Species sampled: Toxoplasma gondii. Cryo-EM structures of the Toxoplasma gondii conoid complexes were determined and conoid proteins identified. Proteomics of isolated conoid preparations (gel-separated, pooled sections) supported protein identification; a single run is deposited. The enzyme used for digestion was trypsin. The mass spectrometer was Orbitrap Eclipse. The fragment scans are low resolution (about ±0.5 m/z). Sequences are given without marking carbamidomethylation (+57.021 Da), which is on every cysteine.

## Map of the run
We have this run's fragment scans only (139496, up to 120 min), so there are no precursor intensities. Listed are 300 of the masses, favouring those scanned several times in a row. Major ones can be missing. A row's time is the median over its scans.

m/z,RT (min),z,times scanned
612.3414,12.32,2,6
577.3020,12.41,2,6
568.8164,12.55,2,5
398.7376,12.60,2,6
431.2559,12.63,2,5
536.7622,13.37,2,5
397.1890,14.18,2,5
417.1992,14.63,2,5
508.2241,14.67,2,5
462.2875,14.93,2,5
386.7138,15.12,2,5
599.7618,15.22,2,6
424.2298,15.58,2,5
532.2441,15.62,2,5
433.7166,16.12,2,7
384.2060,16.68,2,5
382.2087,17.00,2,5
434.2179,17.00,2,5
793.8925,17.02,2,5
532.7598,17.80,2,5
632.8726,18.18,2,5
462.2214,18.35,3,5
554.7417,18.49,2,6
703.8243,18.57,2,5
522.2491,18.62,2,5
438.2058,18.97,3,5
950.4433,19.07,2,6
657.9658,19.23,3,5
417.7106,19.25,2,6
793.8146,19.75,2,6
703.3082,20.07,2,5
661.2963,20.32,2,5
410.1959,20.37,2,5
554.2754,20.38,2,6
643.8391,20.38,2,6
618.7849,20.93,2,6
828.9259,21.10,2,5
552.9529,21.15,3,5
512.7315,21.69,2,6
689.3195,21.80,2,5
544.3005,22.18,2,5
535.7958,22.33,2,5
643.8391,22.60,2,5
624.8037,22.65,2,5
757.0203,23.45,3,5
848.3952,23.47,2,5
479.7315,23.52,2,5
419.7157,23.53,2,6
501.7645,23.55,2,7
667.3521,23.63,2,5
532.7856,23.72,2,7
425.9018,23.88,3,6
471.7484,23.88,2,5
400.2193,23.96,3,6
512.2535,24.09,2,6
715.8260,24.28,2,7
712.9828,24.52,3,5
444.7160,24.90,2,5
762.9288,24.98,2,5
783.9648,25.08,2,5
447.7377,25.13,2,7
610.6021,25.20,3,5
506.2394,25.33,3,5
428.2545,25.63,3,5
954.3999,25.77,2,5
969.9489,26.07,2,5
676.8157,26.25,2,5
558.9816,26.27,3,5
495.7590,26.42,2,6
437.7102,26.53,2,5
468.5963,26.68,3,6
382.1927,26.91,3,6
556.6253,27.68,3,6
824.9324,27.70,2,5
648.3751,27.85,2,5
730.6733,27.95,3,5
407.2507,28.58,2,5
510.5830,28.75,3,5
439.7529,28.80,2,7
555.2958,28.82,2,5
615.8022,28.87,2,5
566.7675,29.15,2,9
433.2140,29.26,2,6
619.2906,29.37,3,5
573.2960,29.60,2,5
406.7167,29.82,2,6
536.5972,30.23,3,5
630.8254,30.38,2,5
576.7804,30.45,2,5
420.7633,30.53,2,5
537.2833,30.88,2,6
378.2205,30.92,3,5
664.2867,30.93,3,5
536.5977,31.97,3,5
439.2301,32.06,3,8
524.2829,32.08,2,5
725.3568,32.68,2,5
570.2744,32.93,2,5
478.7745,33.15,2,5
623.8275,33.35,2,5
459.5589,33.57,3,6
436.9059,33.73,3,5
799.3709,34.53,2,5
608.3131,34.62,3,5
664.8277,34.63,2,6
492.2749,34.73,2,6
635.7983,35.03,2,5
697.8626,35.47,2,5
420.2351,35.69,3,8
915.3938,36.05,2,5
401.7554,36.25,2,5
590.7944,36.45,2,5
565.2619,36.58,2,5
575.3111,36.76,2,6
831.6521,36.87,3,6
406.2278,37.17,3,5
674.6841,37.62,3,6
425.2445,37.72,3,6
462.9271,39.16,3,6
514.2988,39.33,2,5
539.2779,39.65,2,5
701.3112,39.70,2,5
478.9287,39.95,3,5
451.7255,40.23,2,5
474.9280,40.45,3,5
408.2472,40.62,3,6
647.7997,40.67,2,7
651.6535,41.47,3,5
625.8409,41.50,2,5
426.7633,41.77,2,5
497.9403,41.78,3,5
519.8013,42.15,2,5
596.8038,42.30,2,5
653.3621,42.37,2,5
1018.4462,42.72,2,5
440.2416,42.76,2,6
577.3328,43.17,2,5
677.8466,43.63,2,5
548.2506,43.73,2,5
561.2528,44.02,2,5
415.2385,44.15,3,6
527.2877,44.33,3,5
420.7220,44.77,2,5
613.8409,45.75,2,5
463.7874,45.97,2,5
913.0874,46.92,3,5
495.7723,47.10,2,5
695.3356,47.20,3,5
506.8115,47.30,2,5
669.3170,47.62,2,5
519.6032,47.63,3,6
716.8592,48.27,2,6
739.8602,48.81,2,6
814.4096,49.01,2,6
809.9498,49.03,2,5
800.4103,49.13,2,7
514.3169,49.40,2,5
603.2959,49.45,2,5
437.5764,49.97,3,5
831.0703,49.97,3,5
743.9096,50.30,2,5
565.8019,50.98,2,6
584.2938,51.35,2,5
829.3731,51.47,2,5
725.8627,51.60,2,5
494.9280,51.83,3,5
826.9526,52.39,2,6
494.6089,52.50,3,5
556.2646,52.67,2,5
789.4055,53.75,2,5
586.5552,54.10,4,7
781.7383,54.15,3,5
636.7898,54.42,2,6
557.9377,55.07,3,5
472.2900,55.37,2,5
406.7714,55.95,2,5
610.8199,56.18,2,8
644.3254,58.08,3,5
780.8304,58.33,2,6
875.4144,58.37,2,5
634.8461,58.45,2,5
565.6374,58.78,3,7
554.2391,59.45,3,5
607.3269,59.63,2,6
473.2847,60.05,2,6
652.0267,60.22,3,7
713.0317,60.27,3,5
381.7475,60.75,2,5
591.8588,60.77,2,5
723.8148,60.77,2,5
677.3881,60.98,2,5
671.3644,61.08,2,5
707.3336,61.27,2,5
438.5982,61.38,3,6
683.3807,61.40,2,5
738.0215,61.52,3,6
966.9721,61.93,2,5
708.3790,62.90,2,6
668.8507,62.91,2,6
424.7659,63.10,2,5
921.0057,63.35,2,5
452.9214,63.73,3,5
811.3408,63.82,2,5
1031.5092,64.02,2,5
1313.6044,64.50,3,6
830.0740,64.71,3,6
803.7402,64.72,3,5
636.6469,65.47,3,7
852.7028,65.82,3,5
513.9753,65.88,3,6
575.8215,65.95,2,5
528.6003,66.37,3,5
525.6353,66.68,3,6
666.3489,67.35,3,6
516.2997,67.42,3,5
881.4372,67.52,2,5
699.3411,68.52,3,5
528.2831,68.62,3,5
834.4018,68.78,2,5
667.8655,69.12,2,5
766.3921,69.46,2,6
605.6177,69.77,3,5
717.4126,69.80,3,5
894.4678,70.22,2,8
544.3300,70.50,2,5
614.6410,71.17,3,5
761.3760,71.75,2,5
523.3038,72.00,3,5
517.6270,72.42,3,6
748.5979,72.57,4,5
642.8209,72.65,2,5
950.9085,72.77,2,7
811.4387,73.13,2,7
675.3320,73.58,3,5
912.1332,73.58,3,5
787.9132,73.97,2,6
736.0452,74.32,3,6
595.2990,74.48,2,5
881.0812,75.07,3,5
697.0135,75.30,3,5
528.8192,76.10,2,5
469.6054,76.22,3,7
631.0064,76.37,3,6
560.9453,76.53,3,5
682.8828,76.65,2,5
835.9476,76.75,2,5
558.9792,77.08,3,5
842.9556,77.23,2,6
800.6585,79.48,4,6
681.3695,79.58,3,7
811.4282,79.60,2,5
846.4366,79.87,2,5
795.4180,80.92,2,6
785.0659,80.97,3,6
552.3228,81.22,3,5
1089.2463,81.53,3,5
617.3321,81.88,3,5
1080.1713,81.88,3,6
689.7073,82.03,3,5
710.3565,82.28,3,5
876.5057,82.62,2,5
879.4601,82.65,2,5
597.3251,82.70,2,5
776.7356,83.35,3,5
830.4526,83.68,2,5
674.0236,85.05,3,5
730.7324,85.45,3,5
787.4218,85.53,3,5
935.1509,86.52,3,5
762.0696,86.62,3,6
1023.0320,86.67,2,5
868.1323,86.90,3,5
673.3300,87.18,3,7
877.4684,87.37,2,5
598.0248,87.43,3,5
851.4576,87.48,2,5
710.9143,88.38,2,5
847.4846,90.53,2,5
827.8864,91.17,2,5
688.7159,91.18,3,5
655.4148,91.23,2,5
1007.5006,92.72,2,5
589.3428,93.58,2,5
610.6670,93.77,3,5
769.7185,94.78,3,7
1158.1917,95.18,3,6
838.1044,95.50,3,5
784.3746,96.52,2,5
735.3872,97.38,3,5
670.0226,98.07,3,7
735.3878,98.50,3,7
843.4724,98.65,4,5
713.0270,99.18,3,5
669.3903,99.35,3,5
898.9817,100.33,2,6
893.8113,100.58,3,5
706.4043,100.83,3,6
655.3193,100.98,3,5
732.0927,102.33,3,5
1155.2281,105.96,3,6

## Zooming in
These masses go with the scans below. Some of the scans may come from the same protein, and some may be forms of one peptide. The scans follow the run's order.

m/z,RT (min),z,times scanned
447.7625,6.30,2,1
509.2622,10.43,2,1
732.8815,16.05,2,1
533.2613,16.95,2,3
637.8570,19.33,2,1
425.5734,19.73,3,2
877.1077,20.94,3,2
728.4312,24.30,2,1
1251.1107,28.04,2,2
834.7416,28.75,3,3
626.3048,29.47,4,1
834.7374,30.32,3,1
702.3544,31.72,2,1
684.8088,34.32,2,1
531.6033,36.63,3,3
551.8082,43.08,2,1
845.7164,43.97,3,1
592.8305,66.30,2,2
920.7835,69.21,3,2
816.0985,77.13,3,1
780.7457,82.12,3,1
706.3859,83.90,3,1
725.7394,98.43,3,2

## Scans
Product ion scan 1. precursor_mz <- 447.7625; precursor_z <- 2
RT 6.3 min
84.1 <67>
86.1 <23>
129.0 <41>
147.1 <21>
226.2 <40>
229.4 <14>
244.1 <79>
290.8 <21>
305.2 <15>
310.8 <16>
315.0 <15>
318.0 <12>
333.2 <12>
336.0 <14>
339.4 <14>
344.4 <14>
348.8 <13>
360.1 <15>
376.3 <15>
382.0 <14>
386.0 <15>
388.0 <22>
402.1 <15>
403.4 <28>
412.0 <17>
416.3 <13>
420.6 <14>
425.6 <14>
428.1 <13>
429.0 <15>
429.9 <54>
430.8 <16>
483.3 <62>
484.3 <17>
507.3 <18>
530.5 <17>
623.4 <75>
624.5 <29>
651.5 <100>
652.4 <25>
Sequence: RSAPAPAPK
ID confidence: 99%
Other possibilities: none
Matched peaks: 129.0 (a1), 147.1 (y1), 226.2 (y2-18 or b2-18), 244.1 (y2 or b2), 290.8 (y6(2+) or b6(2+)), 483.3 (y5), 484.3 (y5 iso1), 651.5 (y7), 652.4 (y7 iso1)

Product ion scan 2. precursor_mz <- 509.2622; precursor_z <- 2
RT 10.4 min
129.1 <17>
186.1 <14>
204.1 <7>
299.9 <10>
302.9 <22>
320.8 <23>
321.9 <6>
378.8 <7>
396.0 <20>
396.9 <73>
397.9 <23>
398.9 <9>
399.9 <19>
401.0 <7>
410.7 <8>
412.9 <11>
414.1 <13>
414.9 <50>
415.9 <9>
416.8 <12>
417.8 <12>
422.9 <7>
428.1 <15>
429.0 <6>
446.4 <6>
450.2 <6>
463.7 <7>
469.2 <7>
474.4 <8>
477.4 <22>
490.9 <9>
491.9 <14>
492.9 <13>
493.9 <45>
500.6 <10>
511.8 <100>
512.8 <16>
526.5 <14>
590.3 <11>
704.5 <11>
Sequence: GAGKNPM[Oxidation]AAGK
ID confidence: 90%
Other possibilities: none
Matched peaks: 129.1 (b2), 186.1 (b3), 204.1 (y2), 416.8 (y8(2+)), 428.1 (b5), 500.6 (prec-18(2+)), 590.3 (y6), 704.5 (y7)

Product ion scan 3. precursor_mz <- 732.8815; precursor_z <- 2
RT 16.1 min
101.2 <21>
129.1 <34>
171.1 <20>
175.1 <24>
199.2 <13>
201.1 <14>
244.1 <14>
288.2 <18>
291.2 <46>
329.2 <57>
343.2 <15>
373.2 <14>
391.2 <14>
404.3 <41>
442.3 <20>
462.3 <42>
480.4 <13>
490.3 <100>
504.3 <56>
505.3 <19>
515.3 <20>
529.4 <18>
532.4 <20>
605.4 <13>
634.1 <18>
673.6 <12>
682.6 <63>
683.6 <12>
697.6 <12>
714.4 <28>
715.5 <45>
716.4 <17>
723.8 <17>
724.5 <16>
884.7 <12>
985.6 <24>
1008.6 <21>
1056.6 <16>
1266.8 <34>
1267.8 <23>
Sequence: TPPLATATQGGAHSR
ID confidence: 90%
Other possibilities: none
Matched peaks: 171.1 (a2), 175.1 (y1), 199.2 (b2), 244.1 (y2-18), 391.2 (b4-18), 462.3 (b5-18), 480.4 (b5), 634.1 (y13(2+)), 673.6 (y14-18(2+)), 682.6 (y14(2+)), 723.8 (prec-18(2+)), 884.7 (y9), 985.6 (y10), 1056.6 (y11), 1266.8 (y13), 1267.8 (y13 iso1)

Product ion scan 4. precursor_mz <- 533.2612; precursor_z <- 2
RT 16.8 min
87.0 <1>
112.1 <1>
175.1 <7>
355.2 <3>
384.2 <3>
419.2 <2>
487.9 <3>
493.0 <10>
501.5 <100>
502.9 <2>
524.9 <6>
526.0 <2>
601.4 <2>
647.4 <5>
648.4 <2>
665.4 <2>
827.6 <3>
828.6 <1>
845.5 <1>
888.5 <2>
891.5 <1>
Sequence: RM[Oxidation]DFVPER
ID confidence: 90%
Other possibilities: none
Matched peaks: 175.1 (y1), 384.2 (y3-17), 665.4 (b5)

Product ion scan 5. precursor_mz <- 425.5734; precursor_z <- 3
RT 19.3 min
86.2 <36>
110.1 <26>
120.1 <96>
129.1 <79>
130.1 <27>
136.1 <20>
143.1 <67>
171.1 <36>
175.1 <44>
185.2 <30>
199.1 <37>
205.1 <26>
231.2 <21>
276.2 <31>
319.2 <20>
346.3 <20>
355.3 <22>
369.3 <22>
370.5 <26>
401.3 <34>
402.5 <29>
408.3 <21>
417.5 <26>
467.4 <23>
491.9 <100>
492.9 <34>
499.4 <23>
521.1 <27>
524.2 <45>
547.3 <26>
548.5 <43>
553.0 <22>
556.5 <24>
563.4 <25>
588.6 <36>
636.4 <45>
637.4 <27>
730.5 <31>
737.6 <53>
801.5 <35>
Sequence: VAGFVTHLM[Oxidation]KR
ID confidence: 99%
Other possibilities: none
Matched peaks: 86.2 (imm L/I), 110.1 (imm H), 120.1 (imm F), 143.1 (a2), 171.1 (b2), 175.1 (y1), 401.3 (y6(2+)), 524.2 (y8(2+)), 553.0 (y9(2+)), 563.4 (y4), 588.6 (y10(2+)), 801.5 (y6)

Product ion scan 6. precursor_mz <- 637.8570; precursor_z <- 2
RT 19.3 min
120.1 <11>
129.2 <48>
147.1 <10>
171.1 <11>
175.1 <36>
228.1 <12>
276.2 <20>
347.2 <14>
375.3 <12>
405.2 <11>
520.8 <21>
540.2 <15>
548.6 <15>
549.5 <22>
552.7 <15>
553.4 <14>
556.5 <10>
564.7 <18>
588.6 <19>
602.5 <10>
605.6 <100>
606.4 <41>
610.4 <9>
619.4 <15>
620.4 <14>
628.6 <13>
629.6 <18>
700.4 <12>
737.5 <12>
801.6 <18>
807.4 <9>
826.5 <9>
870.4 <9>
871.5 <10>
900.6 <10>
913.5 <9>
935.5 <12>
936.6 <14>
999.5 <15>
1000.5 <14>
Same neutral mass as scan 5, at another charge and at about the same time. Shared peaks include that scan's b2, y1, y6 and y10(2+).
Sequence: VAGFVTHLM[Oxidation]KR
ID confidence: 99%
Other possibilities: none
Matched peaks: 120.1 (imm F), 171.1 (b2), 175.1 (y1), 228.1 (b3), 347.2 (a4), 375.3 (b4), 588.6 (y10(2+)), 700.4 (y5), 801.6 (y6), 807.4 (b8-18), 900.6 (y7)

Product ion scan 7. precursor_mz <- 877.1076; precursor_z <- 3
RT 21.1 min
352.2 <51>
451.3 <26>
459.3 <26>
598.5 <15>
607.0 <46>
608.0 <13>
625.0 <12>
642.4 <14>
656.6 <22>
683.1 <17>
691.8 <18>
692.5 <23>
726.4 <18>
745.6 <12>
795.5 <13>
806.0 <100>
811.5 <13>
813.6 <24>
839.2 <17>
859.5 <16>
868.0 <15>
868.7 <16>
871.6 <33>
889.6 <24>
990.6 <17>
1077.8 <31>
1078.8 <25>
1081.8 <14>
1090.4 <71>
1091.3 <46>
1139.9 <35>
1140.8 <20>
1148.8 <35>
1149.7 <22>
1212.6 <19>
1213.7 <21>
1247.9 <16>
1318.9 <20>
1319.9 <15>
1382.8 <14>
Sequence: DVHVGSAETSNDVAVASTGSGTKPSKK
ID confidence: 90%
Other possibilities: none
Matched peaks: 352.2 (b3), 451.3 (b4), 459.3 (y4), 607.0 (b12(2+)), 656.6 (b13(2+)), 683.1 (b14-18(2+)), 691.8 (b14(2+)), 745.6 (y7), 795.5 (b8), 806.0 (y25(3+)), 811.5 (b17-18(2+)), 839.2 (y26(3+)), 889.6 (y9), 990.6 (y10), 1077.8 (y11), 1078.8 (y11 iso1), 1090.4 (y23(2+)), 1139.9 (y24(2+)), 1148.8 (y12), 1149.7 (y12 iso1), 1212.6 (b12), 1247.9 (y13), 1318.9 (y14), 1319.9 (y14 iso1), 1382.8 (b14)

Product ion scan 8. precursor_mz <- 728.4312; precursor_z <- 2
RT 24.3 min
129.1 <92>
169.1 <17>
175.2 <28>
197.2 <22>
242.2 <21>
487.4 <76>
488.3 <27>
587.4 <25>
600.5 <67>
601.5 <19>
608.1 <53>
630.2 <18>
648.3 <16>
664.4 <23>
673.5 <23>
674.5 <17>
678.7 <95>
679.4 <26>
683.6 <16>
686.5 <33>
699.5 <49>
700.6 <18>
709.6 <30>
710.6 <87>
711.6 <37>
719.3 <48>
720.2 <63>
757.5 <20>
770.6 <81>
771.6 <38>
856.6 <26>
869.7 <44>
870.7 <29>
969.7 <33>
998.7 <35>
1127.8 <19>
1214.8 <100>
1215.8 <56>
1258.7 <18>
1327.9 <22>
Sequence: KISEEVAVIPSKR
ID confidence: 99%
Other possibilities: none
Matched peaks: 175.2 (y1), 242.2 (b2), 487.4 (y4), 488.3 (y4 iso1), 587.4 (b5), 600.5 (y5), 601.5 (y5 iso1), 608.1 (y11(2+)), 664.4 (y12(2+)), 686.5 (b6), 699.5 (y6), 700.6 (y6 iso1), 719.3 (prec-18(2+)), 757.5 (b7), 770.6 (y7), 771.6 (y7 iso1), 856.6 (b8), 869.7 (y8), 870.7 (y8 iso1), 969.7 (b9), 998.7 (y9), 1127.8 (y10), 1214.8 (y11), 1215.8 (y11 iso1), 1327.9 (y12)

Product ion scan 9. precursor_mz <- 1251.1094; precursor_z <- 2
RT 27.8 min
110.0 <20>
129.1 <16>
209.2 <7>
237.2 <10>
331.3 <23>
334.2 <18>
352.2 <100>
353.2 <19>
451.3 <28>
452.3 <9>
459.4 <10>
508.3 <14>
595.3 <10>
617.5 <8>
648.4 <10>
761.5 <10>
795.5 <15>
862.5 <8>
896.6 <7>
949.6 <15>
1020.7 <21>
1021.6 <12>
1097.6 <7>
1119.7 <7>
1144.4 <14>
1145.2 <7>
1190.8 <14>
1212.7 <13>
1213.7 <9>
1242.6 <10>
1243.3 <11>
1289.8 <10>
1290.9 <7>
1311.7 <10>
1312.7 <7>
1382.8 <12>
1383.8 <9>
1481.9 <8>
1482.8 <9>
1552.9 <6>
Compared with scan 7, this peptide measures about 128.10 Da lighter. Recurring here: scan 7's b3, b4, b8, b12 and b14. Moved by the same mass: scan 7's y4 to 331.3 (y3 here), y7 to 617.5 (y6 here), y9 to 761.5 (y8 here), y10 to 862.5 (y9 here), y11 to 949.6 (y10 here).
Sequence: DVHVGSAETSNDVAVASTGSGTKPSK
ID confidence: 99%
Other possibilities: none
Matched peaks: 129.1 (y1-18), 331.3 (y3), 334.2 (b3-18), 352.2 (b3), 353.2 (b3 iso1), 451.3 (b4), 452.3 (b4 iso1), 459.4 (y4), 508.3 (b5), 595.3 (b6), 617.5 (y6), 648.4 (b7-18), 761.5 (y8), 795.5 (b8), 862.5 (y9), 896.6 (b9), 949.6 (y10), 1020.7 (y11), 1021.6 (y11 iso1), 1097.6 (b11), 1119.7 (y12), 1144.4 (y24(2+)), 1190.8 (y13), 1212.7 (b12), 1213.7 (b12 iso1), 1289.8 (y14), 1290.9 (y14 iso1), 1311.7 (b13), 1312.7 (b13 iso1), 1382.8 (b14), 1383.8 (b14 iso1), 1481.9 (b15), 1482.8 (b15 iso1), 1552.9 (b16)

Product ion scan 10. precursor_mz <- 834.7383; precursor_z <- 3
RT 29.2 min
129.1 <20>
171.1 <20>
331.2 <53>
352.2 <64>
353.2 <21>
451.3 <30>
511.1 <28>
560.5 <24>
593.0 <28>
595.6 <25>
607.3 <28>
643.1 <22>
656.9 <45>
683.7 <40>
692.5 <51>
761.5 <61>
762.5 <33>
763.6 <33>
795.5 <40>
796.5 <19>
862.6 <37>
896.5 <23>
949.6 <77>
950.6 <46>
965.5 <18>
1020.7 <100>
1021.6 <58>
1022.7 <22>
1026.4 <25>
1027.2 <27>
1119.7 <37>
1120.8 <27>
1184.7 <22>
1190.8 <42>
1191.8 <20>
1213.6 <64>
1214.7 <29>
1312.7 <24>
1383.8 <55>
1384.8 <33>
Compared with scan 9, this peptide measures about 0.99 Da heavier. The peaks in common include scan 9's b9, y3, y8, y9, y10, y11, y12 and y13.
Sequence: DVHVGSAETSN[Deamidated]DVAVASTGSGTKPSK
ID confidence: 95%
Other possibilities: none
Matched peaks: 331.2 (y3), 352.2 (b3), 353.2 (b3 iso1), 451.3 (b4), 511.1 (y11(2+)), 560.5 (y5), 595.6 (b6 or y13(2+)), 607.3 (b12(2+) or y19-18(3+)), 656.9 (b13(2+)), 692.5 (b14(2+)), 761.5 (y8), 762.5 (y8 iso1), 763.6 (y24(3+)), 795.5 (b8), 796.5 (b8 iso1), 862.6 (y9), 896.5 (b9), 949.6 (y10), 950.6 (y10 iso1), 965.5 (b10-18), 1020.7 (y11), 1021.6 (y11 iso1), 1026.4 (y22(2+)), 1119.7 (y12), 1120.8 (y12 iso1), 1190.8 (y13), 1191.8 (y13 iso1), 1213.6 (b12), 1214.7 (b12 iso1), 1312.7 (b13), 1383.8 (b14), 1384.8 (b14 iso1)

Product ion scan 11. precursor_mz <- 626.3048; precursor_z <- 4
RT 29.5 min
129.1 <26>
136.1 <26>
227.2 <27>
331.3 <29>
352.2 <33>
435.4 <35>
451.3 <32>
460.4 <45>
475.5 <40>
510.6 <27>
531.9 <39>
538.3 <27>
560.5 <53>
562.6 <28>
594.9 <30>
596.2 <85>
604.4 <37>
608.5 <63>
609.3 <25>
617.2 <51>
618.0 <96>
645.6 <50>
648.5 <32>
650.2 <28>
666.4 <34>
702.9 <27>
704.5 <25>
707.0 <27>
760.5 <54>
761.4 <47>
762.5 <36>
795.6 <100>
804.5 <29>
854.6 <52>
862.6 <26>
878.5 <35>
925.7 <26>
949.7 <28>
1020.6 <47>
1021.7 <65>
The same neutral mass as scan 10, at another charge and at about the same time. Recurring here: scan 10's b3, b4, y3, y9, y10 and y11.
Sequence: DVHVGSAETSN[Deamidated]DVAVASTGSGTKPSK
ID confidence: 95%
Other possibilities: none
Matched peaks: 129.1 (y1-18), 331.3 (y3), 352.2 (b3), 451.3 (b4), 475.5 (y10(2+)), 560.5 (y5 or y12(2+)), 596.2 (y13(2+)), 617.2 (y6), 645.6 (y14(2+)), 666.4 (b7), 702.9 (y15(2+)), 704.5 (y7), 760.5 (y16(2+)), 854.6 (y18(2+)), 862.6 (y9), 949.7 (y10), 1020.6 (y11)

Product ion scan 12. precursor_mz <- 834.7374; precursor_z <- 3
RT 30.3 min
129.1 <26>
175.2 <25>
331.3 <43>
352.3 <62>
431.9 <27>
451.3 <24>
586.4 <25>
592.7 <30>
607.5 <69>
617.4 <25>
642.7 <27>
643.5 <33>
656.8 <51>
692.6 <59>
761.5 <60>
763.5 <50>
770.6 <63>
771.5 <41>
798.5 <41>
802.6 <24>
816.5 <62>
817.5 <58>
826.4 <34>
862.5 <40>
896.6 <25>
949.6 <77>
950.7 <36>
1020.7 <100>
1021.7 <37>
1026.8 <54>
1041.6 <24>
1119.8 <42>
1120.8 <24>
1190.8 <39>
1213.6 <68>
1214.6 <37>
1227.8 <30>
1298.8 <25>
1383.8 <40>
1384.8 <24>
Same neutral mass as scan 11, in a different charge state. Shared peaks include that scan's b3, b4, y3, y6, y9, y10 and y11.
Sequence: DVHVGSAETSN[Deamidated]DVAVASTGSGTKPSK
ID confidence: 80%
Other possibilities: none of these, 20%
Matched peaks: 331.3 (y3), 352.3 (b3), 431.9 (y9(2+)), 451.3 (b4), 607.5 (b12(2+)), 617.4 (y6), 656.8 (b13(2+)), 692.6 (b14(2+)), 761.5 (y8), 763.5 (y24(3+)), 862.5 (y9), 896.6 (b9), 949.6 (y10), 950.7 (y10 iso1), 1020.7 (y11), 1021.7 (y11 iso1), 1026.8 (y22(2+)), 1119.8 (y12), 1120.8 (y12 iso1), 1190.8 (y13), 1213.6 (b12), 1214.6 (b12 iso1), 1383.8 (b14), 1384.8 (b14 iso1)

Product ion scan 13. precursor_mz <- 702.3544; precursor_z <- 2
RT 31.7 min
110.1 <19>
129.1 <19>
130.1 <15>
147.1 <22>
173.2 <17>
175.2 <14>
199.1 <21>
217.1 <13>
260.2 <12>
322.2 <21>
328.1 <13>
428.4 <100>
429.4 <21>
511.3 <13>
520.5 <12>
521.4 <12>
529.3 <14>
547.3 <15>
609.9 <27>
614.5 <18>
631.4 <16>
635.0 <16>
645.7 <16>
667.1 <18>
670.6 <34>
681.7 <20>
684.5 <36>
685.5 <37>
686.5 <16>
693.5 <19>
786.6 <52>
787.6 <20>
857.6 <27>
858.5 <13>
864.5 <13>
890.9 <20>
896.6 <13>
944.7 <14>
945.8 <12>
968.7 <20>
Sequence: ESENSATASVPAIK
ID confidence: 99%
Other possibilities: none
Matched peaks: 129.1 (y1-18), 147.1 (y1), 199.1 (b2-18), 217.1 (b2), 260.2 (y2), 328.1 (b3-18), 428.4 (y4), 529.3 (b5-18), 547.3 (b5), 614.5 (y6), 685.5 (y7), 686.5 (y7 iso1), 693.5 (prec-18(2+)), 786.6 (y8), 787.6 (y8 iso1), 857.6 (y9), 858.5 (y9 iso1), 944.7 (y10)

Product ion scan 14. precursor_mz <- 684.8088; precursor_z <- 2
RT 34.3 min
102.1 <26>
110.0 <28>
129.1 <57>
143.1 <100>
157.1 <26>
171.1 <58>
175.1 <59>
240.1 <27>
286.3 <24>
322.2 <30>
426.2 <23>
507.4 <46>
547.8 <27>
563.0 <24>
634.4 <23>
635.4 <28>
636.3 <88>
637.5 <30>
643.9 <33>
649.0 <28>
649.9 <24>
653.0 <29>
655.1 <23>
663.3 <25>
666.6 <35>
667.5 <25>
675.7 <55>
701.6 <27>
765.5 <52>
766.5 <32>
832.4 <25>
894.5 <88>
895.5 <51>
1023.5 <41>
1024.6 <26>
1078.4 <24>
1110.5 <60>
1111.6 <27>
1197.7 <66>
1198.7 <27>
Sequence: GLSSEEEENAFR at M+1
ID confidence: 99%
Other possibilities: none
Matched peaks: 143.1 (a2), 171.1 (b2), 175.1 (y1), 240.1 (b3-18), 322.2 (y2), 507.4 (y4), 636.3 (y5), 675.7 (prec-18(2+)), 765.5 (y6), 766.5 (y6 iso1), 894.5 (y7), 895.5 (y7 iso1), 1023.5 (y8), 1024.6 (y8 iso1), 1110.5 (y9), 1111.6 (y9 iso1), 1197.7 (y10), 1198.7 (y10 iso1)

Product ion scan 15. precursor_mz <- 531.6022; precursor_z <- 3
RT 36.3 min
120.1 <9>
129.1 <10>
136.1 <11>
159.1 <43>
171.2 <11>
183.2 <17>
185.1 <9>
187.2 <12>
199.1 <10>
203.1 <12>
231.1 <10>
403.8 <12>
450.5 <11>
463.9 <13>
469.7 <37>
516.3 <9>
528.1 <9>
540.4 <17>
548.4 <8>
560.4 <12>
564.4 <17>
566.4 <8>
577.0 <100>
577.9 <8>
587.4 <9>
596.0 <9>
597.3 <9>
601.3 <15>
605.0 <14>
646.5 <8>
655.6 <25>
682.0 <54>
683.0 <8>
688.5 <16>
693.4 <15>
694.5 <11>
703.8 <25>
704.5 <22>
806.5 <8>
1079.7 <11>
Sequence: SVPTEGTDIENFRK
ID confidence: 99%
Other possibilities: none
Matched peaks: 120.1 (imm F), 129.1 (y1-18), 159.1 (a2), 187.2 (b2), 403.8 (y10(3+) or y6(2+)), 450.5 (y3), 469.7 (y12(3+)), 540.4 (y9(2+)), 564.4 (y4), 596.0 (y10-18(2+)), 605.0 (y10(2+)), 655.6 (y11(2+)), 693.4 (y5), 703.8 (y12(2+)), 806.5 (y6), 1079.7 (y9)

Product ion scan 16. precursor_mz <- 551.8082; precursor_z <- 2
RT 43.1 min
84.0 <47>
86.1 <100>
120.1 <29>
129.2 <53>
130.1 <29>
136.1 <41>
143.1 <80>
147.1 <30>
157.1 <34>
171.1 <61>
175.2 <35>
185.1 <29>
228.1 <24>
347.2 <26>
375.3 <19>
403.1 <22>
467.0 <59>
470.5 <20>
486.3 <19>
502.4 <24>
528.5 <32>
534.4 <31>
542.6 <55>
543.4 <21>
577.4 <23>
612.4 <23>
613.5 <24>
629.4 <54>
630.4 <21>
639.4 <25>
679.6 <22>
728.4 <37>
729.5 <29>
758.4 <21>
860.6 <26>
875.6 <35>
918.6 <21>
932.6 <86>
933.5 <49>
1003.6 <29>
Against scan 5, this peptide measures about 172.10 Da lighter. Recurring here: scan 5's b2. Moved by the same mass, divided by the ion's charge: that scan's y6 to 629.4 (y5 here), y9(2+) to 467.0 (y8(2+) here), y10(2+) to 502.4 (y9(2+) here).
Sequence: VAGFVTHLMK
ID confidence: 99%
Other possibilities: none
Matched peaks: 86.1 (imm L/I), 120.1 (imm F), 129.2 (y1-18), 143.1 (a2), 147.1 (y1), 171.1 (b2), 228.1 (b3), 347.2 (a4), 375.3 (b4), 467.0 (y8(2+)), 502.4 (y9(2+)), 528.5 (y4), 542.6 (prec-18(2+)), 612.4 (y5-17), 629.4 (y5), 630.4 (y5 iso1), 728.4 (y6), 875.6 (y7), 932.6 (y8), 933.5 (y8 iso1), 1003.6 (y9)

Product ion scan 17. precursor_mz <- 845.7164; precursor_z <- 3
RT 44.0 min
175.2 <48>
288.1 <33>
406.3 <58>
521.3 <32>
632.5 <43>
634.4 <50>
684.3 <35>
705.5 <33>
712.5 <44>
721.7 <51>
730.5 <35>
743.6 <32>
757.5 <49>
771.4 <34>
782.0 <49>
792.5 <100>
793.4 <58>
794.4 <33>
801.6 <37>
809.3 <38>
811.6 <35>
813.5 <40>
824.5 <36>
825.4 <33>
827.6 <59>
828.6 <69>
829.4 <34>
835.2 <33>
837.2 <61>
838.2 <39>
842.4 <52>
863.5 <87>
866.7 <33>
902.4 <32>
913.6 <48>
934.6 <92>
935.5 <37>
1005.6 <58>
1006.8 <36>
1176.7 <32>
Sequence: FHAATENAAN[Deamidated]GDTTGAAAASALDGSSR
ID confidence: 80%
Other possibilities: none of these, 20%
Matched peaks: 175.2 (y1), 406.3 (y4), 521.3 (y5), 634.4 (y6), 705.5 (y7), 730.5 (b15(2+)), 771.4 (b7), 792.5 (y8), 793.4 (y8 iso1), 801.6 (b17(2+)), 837.2 (b18(2+)), 842.4 (b8), 863.5 (y9), 913.6 (b9), 934.6 (y10), 935.5 (y10 iso1), 1005.6 (y11), 1006.8 (y11 iso1)

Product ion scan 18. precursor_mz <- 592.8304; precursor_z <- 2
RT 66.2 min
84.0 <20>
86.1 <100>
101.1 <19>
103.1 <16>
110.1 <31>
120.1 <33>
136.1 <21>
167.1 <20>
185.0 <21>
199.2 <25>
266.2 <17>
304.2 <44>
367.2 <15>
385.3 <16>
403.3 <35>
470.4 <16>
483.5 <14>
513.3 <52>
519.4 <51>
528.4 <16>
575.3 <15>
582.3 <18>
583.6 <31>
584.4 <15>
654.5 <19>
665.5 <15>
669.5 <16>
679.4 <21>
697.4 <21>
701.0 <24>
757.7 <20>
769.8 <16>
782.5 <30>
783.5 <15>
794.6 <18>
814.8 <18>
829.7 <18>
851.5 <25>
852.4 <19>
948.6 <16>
Sequence: VGIPSSIQPSVT
ID confidence: 90%
Other possibilities: none
Matched peaks: 86.1 (imm L/I), 120.1 (y1), 367.2 (b4), 385.3 (y4-18), 403.3 (y4), 513.3 (y5-18 or a6), 583.6 (prec-18(2+)), 654.5 (b7), 782.5 (b8), 783.5 (b8 iso1), 948.6 (b10-18)

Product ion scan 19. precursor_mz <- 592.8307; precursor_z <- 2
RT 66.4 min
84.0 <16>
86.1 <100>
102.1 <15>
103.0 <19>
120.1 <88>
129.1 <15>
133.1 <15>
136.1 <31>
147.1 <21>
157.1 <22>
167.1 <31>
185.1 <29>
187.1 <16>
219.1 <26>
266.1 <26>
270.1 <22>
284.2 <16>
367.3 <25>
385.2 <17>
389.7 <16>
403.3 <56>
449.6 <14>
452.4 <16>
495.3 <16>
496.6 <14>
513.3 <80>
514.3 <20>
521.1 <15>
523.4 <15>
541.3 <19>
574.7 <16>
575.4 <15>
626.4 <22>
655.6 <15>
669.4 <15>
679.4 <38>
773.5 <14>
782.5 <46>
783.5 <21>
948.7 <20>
The same precursor as scan 18 and at about the same time. Shared peaks include that scan's b4, b8, y1 and y4.
Sequence: VGIPSSIQPSVT
ID confidence: 99%
Other possibilities: none
Matched peaks: 86.1 (imm L/I), 102.1 (y1-18), 103.0 (y1-17), 120.1 (y1), 129.1 (a2), 157.1 (b2), 219.1 (y2), 270.1 (b3), 367.3 (b4), 385.2 (y4-18), 403.3 (y4), 513.3 (y5-18 or a6), 523.4 (b6-18), 541.3 (b6), 626.4 (y6-18 or a7), 782.5 (b8), 783.5 (b8 iso1)

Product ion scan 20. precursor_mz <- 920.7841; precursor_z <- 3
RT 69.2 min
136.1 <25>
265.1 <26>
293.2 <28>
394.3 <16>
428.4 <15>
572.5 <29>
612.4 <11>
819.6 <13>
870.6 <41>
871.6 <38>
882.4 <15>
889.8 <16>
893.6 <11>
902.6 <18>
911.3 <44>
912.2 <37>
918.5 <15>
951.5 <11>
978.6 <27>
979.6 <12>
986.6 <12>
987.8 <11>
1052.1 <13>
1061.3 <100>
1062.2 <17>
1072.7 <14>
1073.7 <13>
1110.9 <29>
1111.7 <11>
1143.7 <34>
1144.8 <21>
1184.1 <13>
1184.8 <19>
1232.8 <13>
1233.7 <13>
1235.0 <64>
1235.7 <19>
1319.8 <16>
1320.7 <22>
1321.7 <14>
Sequence: YETFVPRPPATNEDPQVDDETLVK
ID confidence: 90%
Other possibilities: none
Matched peaks: 136.1 (imm Y), 265.1 (a2), 293.2 (b2), 394.3 (b3), 572.5 (y10(2+) or y5-17), 612.4 (a5), 819.6 (y7), 893.6 (b7), 918.5 (y8), 1052.1 (y19-18(2+)), 1061.3 (y19(2+)), 1110.9 (y20(2+)), 1143.7 (y10), 1144.8 (y10 iso1), 1184.1 (y21(2+)), 1235.0 (y22(2+))

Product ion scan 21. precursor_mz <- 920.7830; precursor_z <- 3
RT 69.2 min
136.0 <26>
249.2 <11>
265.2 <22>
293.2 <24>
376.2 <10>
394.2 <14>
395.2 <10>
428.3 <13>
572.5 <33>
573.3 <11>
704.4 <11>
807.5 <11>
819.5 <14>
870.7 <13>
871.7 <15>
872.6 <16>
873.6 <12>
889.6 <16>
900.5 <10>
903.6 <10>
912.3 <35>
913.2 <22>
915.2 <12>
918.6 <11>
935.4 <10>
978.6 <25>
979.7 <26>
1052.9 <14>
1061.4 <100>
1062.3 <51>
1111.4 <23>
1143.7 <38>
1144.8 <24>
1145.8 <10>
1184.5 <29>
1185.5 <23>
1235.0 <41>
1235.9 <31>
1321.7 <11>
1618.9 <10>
The same precursor as scan 20 and at about the same time. Recurring here: that scan's b2, b3, y7, y8, y10, y19(2+), y21(2+) and y22(2+).
Sequence: YETFVPRPPATNEDPQVDDETLVK
ID confidence: 90%
Other possibilities: none
Matched peaks: 136.0 (imm Y), 265.2 (a2), 293.2 (b2), 376.2 (b3-18), 394.2 (b3), 572.5 (y10(2+) or y5-17), 704.4 (y6), 819.5 (y7), 900.5 (y8-18), 915.2 (prec-18(3+)), 918.6 (y8), 1061.4 (y19(2+)), 1143.7 (y10), 1144.8 (y10 iso1), 1184.5 (y21(2+)), 1235.0 (y22(2+))

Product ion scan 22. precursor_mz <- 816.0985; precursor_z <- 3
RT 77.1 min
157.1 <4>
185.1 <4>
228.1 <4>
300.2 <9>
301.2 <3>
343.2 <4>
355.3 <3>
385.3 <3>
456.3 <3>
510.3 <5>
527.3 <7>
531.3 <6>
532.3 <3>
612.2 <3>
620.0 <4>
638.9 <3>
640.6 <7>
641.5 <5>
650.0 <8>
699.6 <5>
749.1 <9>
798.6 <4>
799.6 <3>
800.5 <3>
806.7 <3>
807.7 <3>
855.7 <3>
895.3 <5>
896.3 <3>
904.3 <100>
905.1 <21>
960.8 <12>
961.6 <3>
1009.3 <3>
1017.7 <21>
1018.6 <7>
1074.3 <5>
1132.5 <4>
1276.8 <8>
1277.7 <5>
Sequence: ALDINLPNVVVPSAGRPSN[Deamidated]NQNR
ID confidence: 40%
Other possibilities: ALDINLPNVVVPSAGRPSNNQN[Deamidated]R, 25%; ALDINLPNVVVPSAGRPSNN[Deamidated]QNR, 20%; ALDINLPNVVVPSAGRPSNNQ[Deamidated]NR, 5%
Same sequence; the site is what is uncertain.
Matched peaks for the first candidate: 185.1 (b2), 300.2 (b3), 385.3 (a4), 510.3 (b5-17), 527.3 (b5), 531.3 (y4), 532.3 (y4 iso1), 650.0 (y12(2+)), 699.6 (y13(2+)), 749.1 (y14(2+)), 798.6 (y15(2+)), 855.7 (y16(2+)), 904.3 (y17(2+)), 960.8 (y18(2+)), 1017.7 (y19(2+)), 1074.3 (y20(2+))

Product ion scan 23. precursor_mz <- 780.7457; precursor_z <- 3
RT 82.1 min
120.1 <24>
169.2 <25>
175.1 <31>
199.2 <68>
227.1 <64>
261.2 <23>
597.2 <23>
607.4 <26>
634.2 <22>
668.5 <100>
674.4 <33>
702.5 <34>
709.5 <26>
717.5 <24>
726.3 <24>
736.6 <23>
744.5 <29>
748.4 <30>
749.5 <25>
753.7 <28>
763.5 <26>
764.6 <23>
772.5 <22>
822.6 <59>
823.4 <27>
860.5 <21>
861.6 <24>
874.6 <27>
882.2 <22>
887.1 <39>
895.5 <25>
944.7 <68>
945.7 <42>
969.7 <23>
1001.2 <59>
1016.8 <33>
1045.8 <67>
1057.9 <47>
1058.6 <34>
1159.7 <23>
Sequence: ILLLDEPTNHLDAFSSASLQR
ID confidence: 90%
Other possibilities: none
Matched peaks: 120.1 (imm F), 175.1 (y1), 199.2 (a2), 227.1 (b2), 748.4 (y7), 822.6 (y15(2+)), 887.1 (y16(2+)), 895.5 (y8 or b8), 944.7 (y17(2+)), 1001.2 (y18(2+)), 1057.9 (y19(2+))

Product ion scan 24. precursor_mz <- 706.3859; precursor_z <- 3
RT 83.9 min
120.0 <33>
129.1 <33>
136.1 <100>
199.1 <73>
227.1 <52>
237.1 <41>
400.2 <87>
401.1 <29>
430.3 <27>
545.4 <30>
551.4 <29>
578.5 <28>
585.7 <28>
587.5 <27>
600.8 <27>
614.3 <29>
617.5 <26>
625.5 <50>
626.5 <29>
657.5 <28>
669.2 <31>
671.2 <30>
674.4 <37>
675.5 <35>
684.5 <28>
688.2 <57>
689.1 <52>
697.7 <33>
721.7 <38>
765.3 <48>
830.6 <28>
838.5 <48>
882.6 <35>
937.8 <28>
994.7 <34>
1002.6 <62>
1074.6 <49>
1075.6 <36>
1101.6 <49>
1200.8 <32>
Sequence: LLQSFSGALVVATHDAAFAAK
ID confidence: 99%
Other possibilities: none
Matched peaks: 120.0 (imm F), 199.1 (a2), 227.1 (b2), 551.4 (y11(2+)), 578.5 (y6), 600.8 (y12(2+)), 657.5 (y13(2+)), 721.7 (y15(2+)), 765.3 (y16(2+)), 830.6 (y8), 838.5 (y17(2+)), 1002.6 (y10 or y20(2+)), 1101.6 (y11), 1200.8 (y12)

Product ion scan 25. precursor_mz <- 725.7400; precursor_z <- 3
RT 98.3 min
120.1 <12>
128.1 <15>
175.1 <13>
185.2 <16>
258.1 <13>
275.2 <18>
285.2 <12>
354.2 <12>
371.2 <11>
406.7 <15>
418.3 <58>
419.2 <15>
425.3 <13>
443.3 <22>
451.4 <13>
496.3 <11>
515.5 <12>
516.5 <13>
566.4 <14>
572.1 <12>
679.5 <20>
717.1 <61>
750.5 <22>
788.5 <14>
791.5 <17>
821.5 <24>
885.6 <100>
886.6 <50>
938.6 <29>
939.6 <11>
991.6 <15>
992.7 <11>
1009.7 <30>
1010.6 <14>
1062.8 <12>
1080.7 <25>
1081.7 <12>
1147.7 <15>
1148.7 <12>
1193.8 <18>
Sequence: IVPATSTATTVAAGLAALEVYR
ID confidence: 90%
Other possibilities: none
Matched peaks: 175.1 (y1), 185.2 (a2), 285.2 (b6(2+)), 371.2 (b8(2+)), 496.3 (y9(2+)), 566.4 (y4), 679.5 (y5), 750.5 (y6), 821.5 (y7), 991.6 (y9), 992.7 (y9 iso1), 1062.8 (y10)

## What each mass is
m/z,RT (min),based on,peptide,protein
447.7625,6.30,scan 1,RSAPAPAPK,Uncharacterized protein (A0A125YNL3)
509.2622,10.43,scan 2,GAGKNPM[Oxidation]AAGK,Uncharacterized protein (A0A125YNL3)
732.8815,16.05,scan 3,TPPLATATQGGAHSR,"Eukaryotic translation initiation factor, putative (A0A125YZL1)"
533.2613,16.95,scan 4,RM[Oxidation]DFVPER,RPS17
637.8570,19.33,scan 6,VAGFVTHLM[Oxidation]KR,RPS17
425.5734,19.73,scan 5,VAGFVTHLM[Oxidation]KR,RPS17
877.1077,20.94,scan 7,DVHVGSAETSNDVAVASTGSGTKPSKK,Uncharacterized protein (A0A125YNL3)
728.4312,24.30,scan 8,KISEEVAVIPSKR,RPS17
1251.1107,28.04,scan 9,DVHVGSAETSNDVAVASTGSGTKPSK,Uncharacterized protein (A0A125YNL3)
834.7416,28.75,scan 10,DVHVGSAETSN[Deamidated]DVAVASTGSGTKPSK,Uncharacterized protein (A0A125YNL3)
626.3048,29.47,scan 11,DVHVGSAETSN[Deamidated]DVAVASTGSGTKPSK,Uncharacterized protein (A0A125YNL3)
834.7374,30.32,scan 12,DVHVGSAETSN[Deamidated]DVAVASTGSGTKPSK (uncertain),"Uncharacterized protein (A0A125YNL3), if the peptide is right"
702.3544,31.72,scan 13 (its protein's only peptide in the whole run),ESENSATASVPAIK,Transmembrane protein (S8FC19) (rests on one peptide)
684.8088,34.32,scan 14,GLSSEEEENAFR at M+1,"ABC transporter, ATP-binding domain-containing protein (S8GFG0)"
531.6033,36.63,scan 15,SVPTEGTDIENFRK,"Eukaryotic translation initiation factor, putative (A0A125YZL1)"
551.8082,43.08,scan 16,VAGFVTHLMK,RPS17
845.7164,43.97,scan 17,FHAATENAAN[Deamidated]GDTTGAAAASALDGSSR (uncertain),"ABC transporter, ATP-binding domain-containing protein (S8GFG0), if the peptide is right"
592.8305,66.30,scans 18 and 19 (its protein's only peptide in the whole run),VGIPSSIQPSVT,Sugar transport protein (A0A125YZI5) (rests on one peptide)
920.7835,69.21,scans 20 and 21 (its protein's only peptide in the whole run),YETFVPRPPATNEDPQVDDETLVK,Uncharacterized protein (A0A125YW77) (rests on one peptide)
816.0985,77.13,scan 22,ALDINLPNVVVPSAGRPSN[Deamidated]NQNR (site uncertain),RPS17
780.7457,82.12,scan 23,ILLLDEPTNHLDAFSSASLQR,"ABC transporter, ATP-binding domain-containing protein (S8GFG0)"
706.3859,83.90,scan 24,LLQSFSGALVVATHDAAFAAK,"ABC transporter, ATP-binding domain-containing protein (S8GFG0)"
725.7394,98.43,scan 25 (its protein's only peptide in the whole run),IVPATSTATTVAAGLAALEVYR,ThiF family protein (S8G2J2) (rests on one peptide)

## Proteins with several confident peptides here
- Scans 1, 2, 7, 9, 10 and 11: 4 peptides of Uncharacterized protein (TGME49_315610, A0A125YNL3). These scans cover residues 70-80, 85-111 and 121-129 of its 158 residues. Scan 12 may belong here too.
- Scans 3 and 15: 2 peptides of Eukaryotic translation initiation factor, putative (TGME49_257350, A0A125YZL1). These scans cover residues 369-383 and 566-579 of its 820 residues.
- Scans 4, 5, 6, 8, 16 and 22: 5 peptides of Ribosomal protein RPS17 (RPS17, A0A125YWE8). These scans cover residues 33-45, 50-60, 81-88 and 108-130 of its 132 residues.
- Scans 14, 23 and 24: 3 peptides of ABC transporter, ATP-binding domain-containing protein (TGME49_226790, S8GFG0). These scans cover residues 1147-1158 and 1200-1241 of its 1447 residues. Scan 17 may belong here too.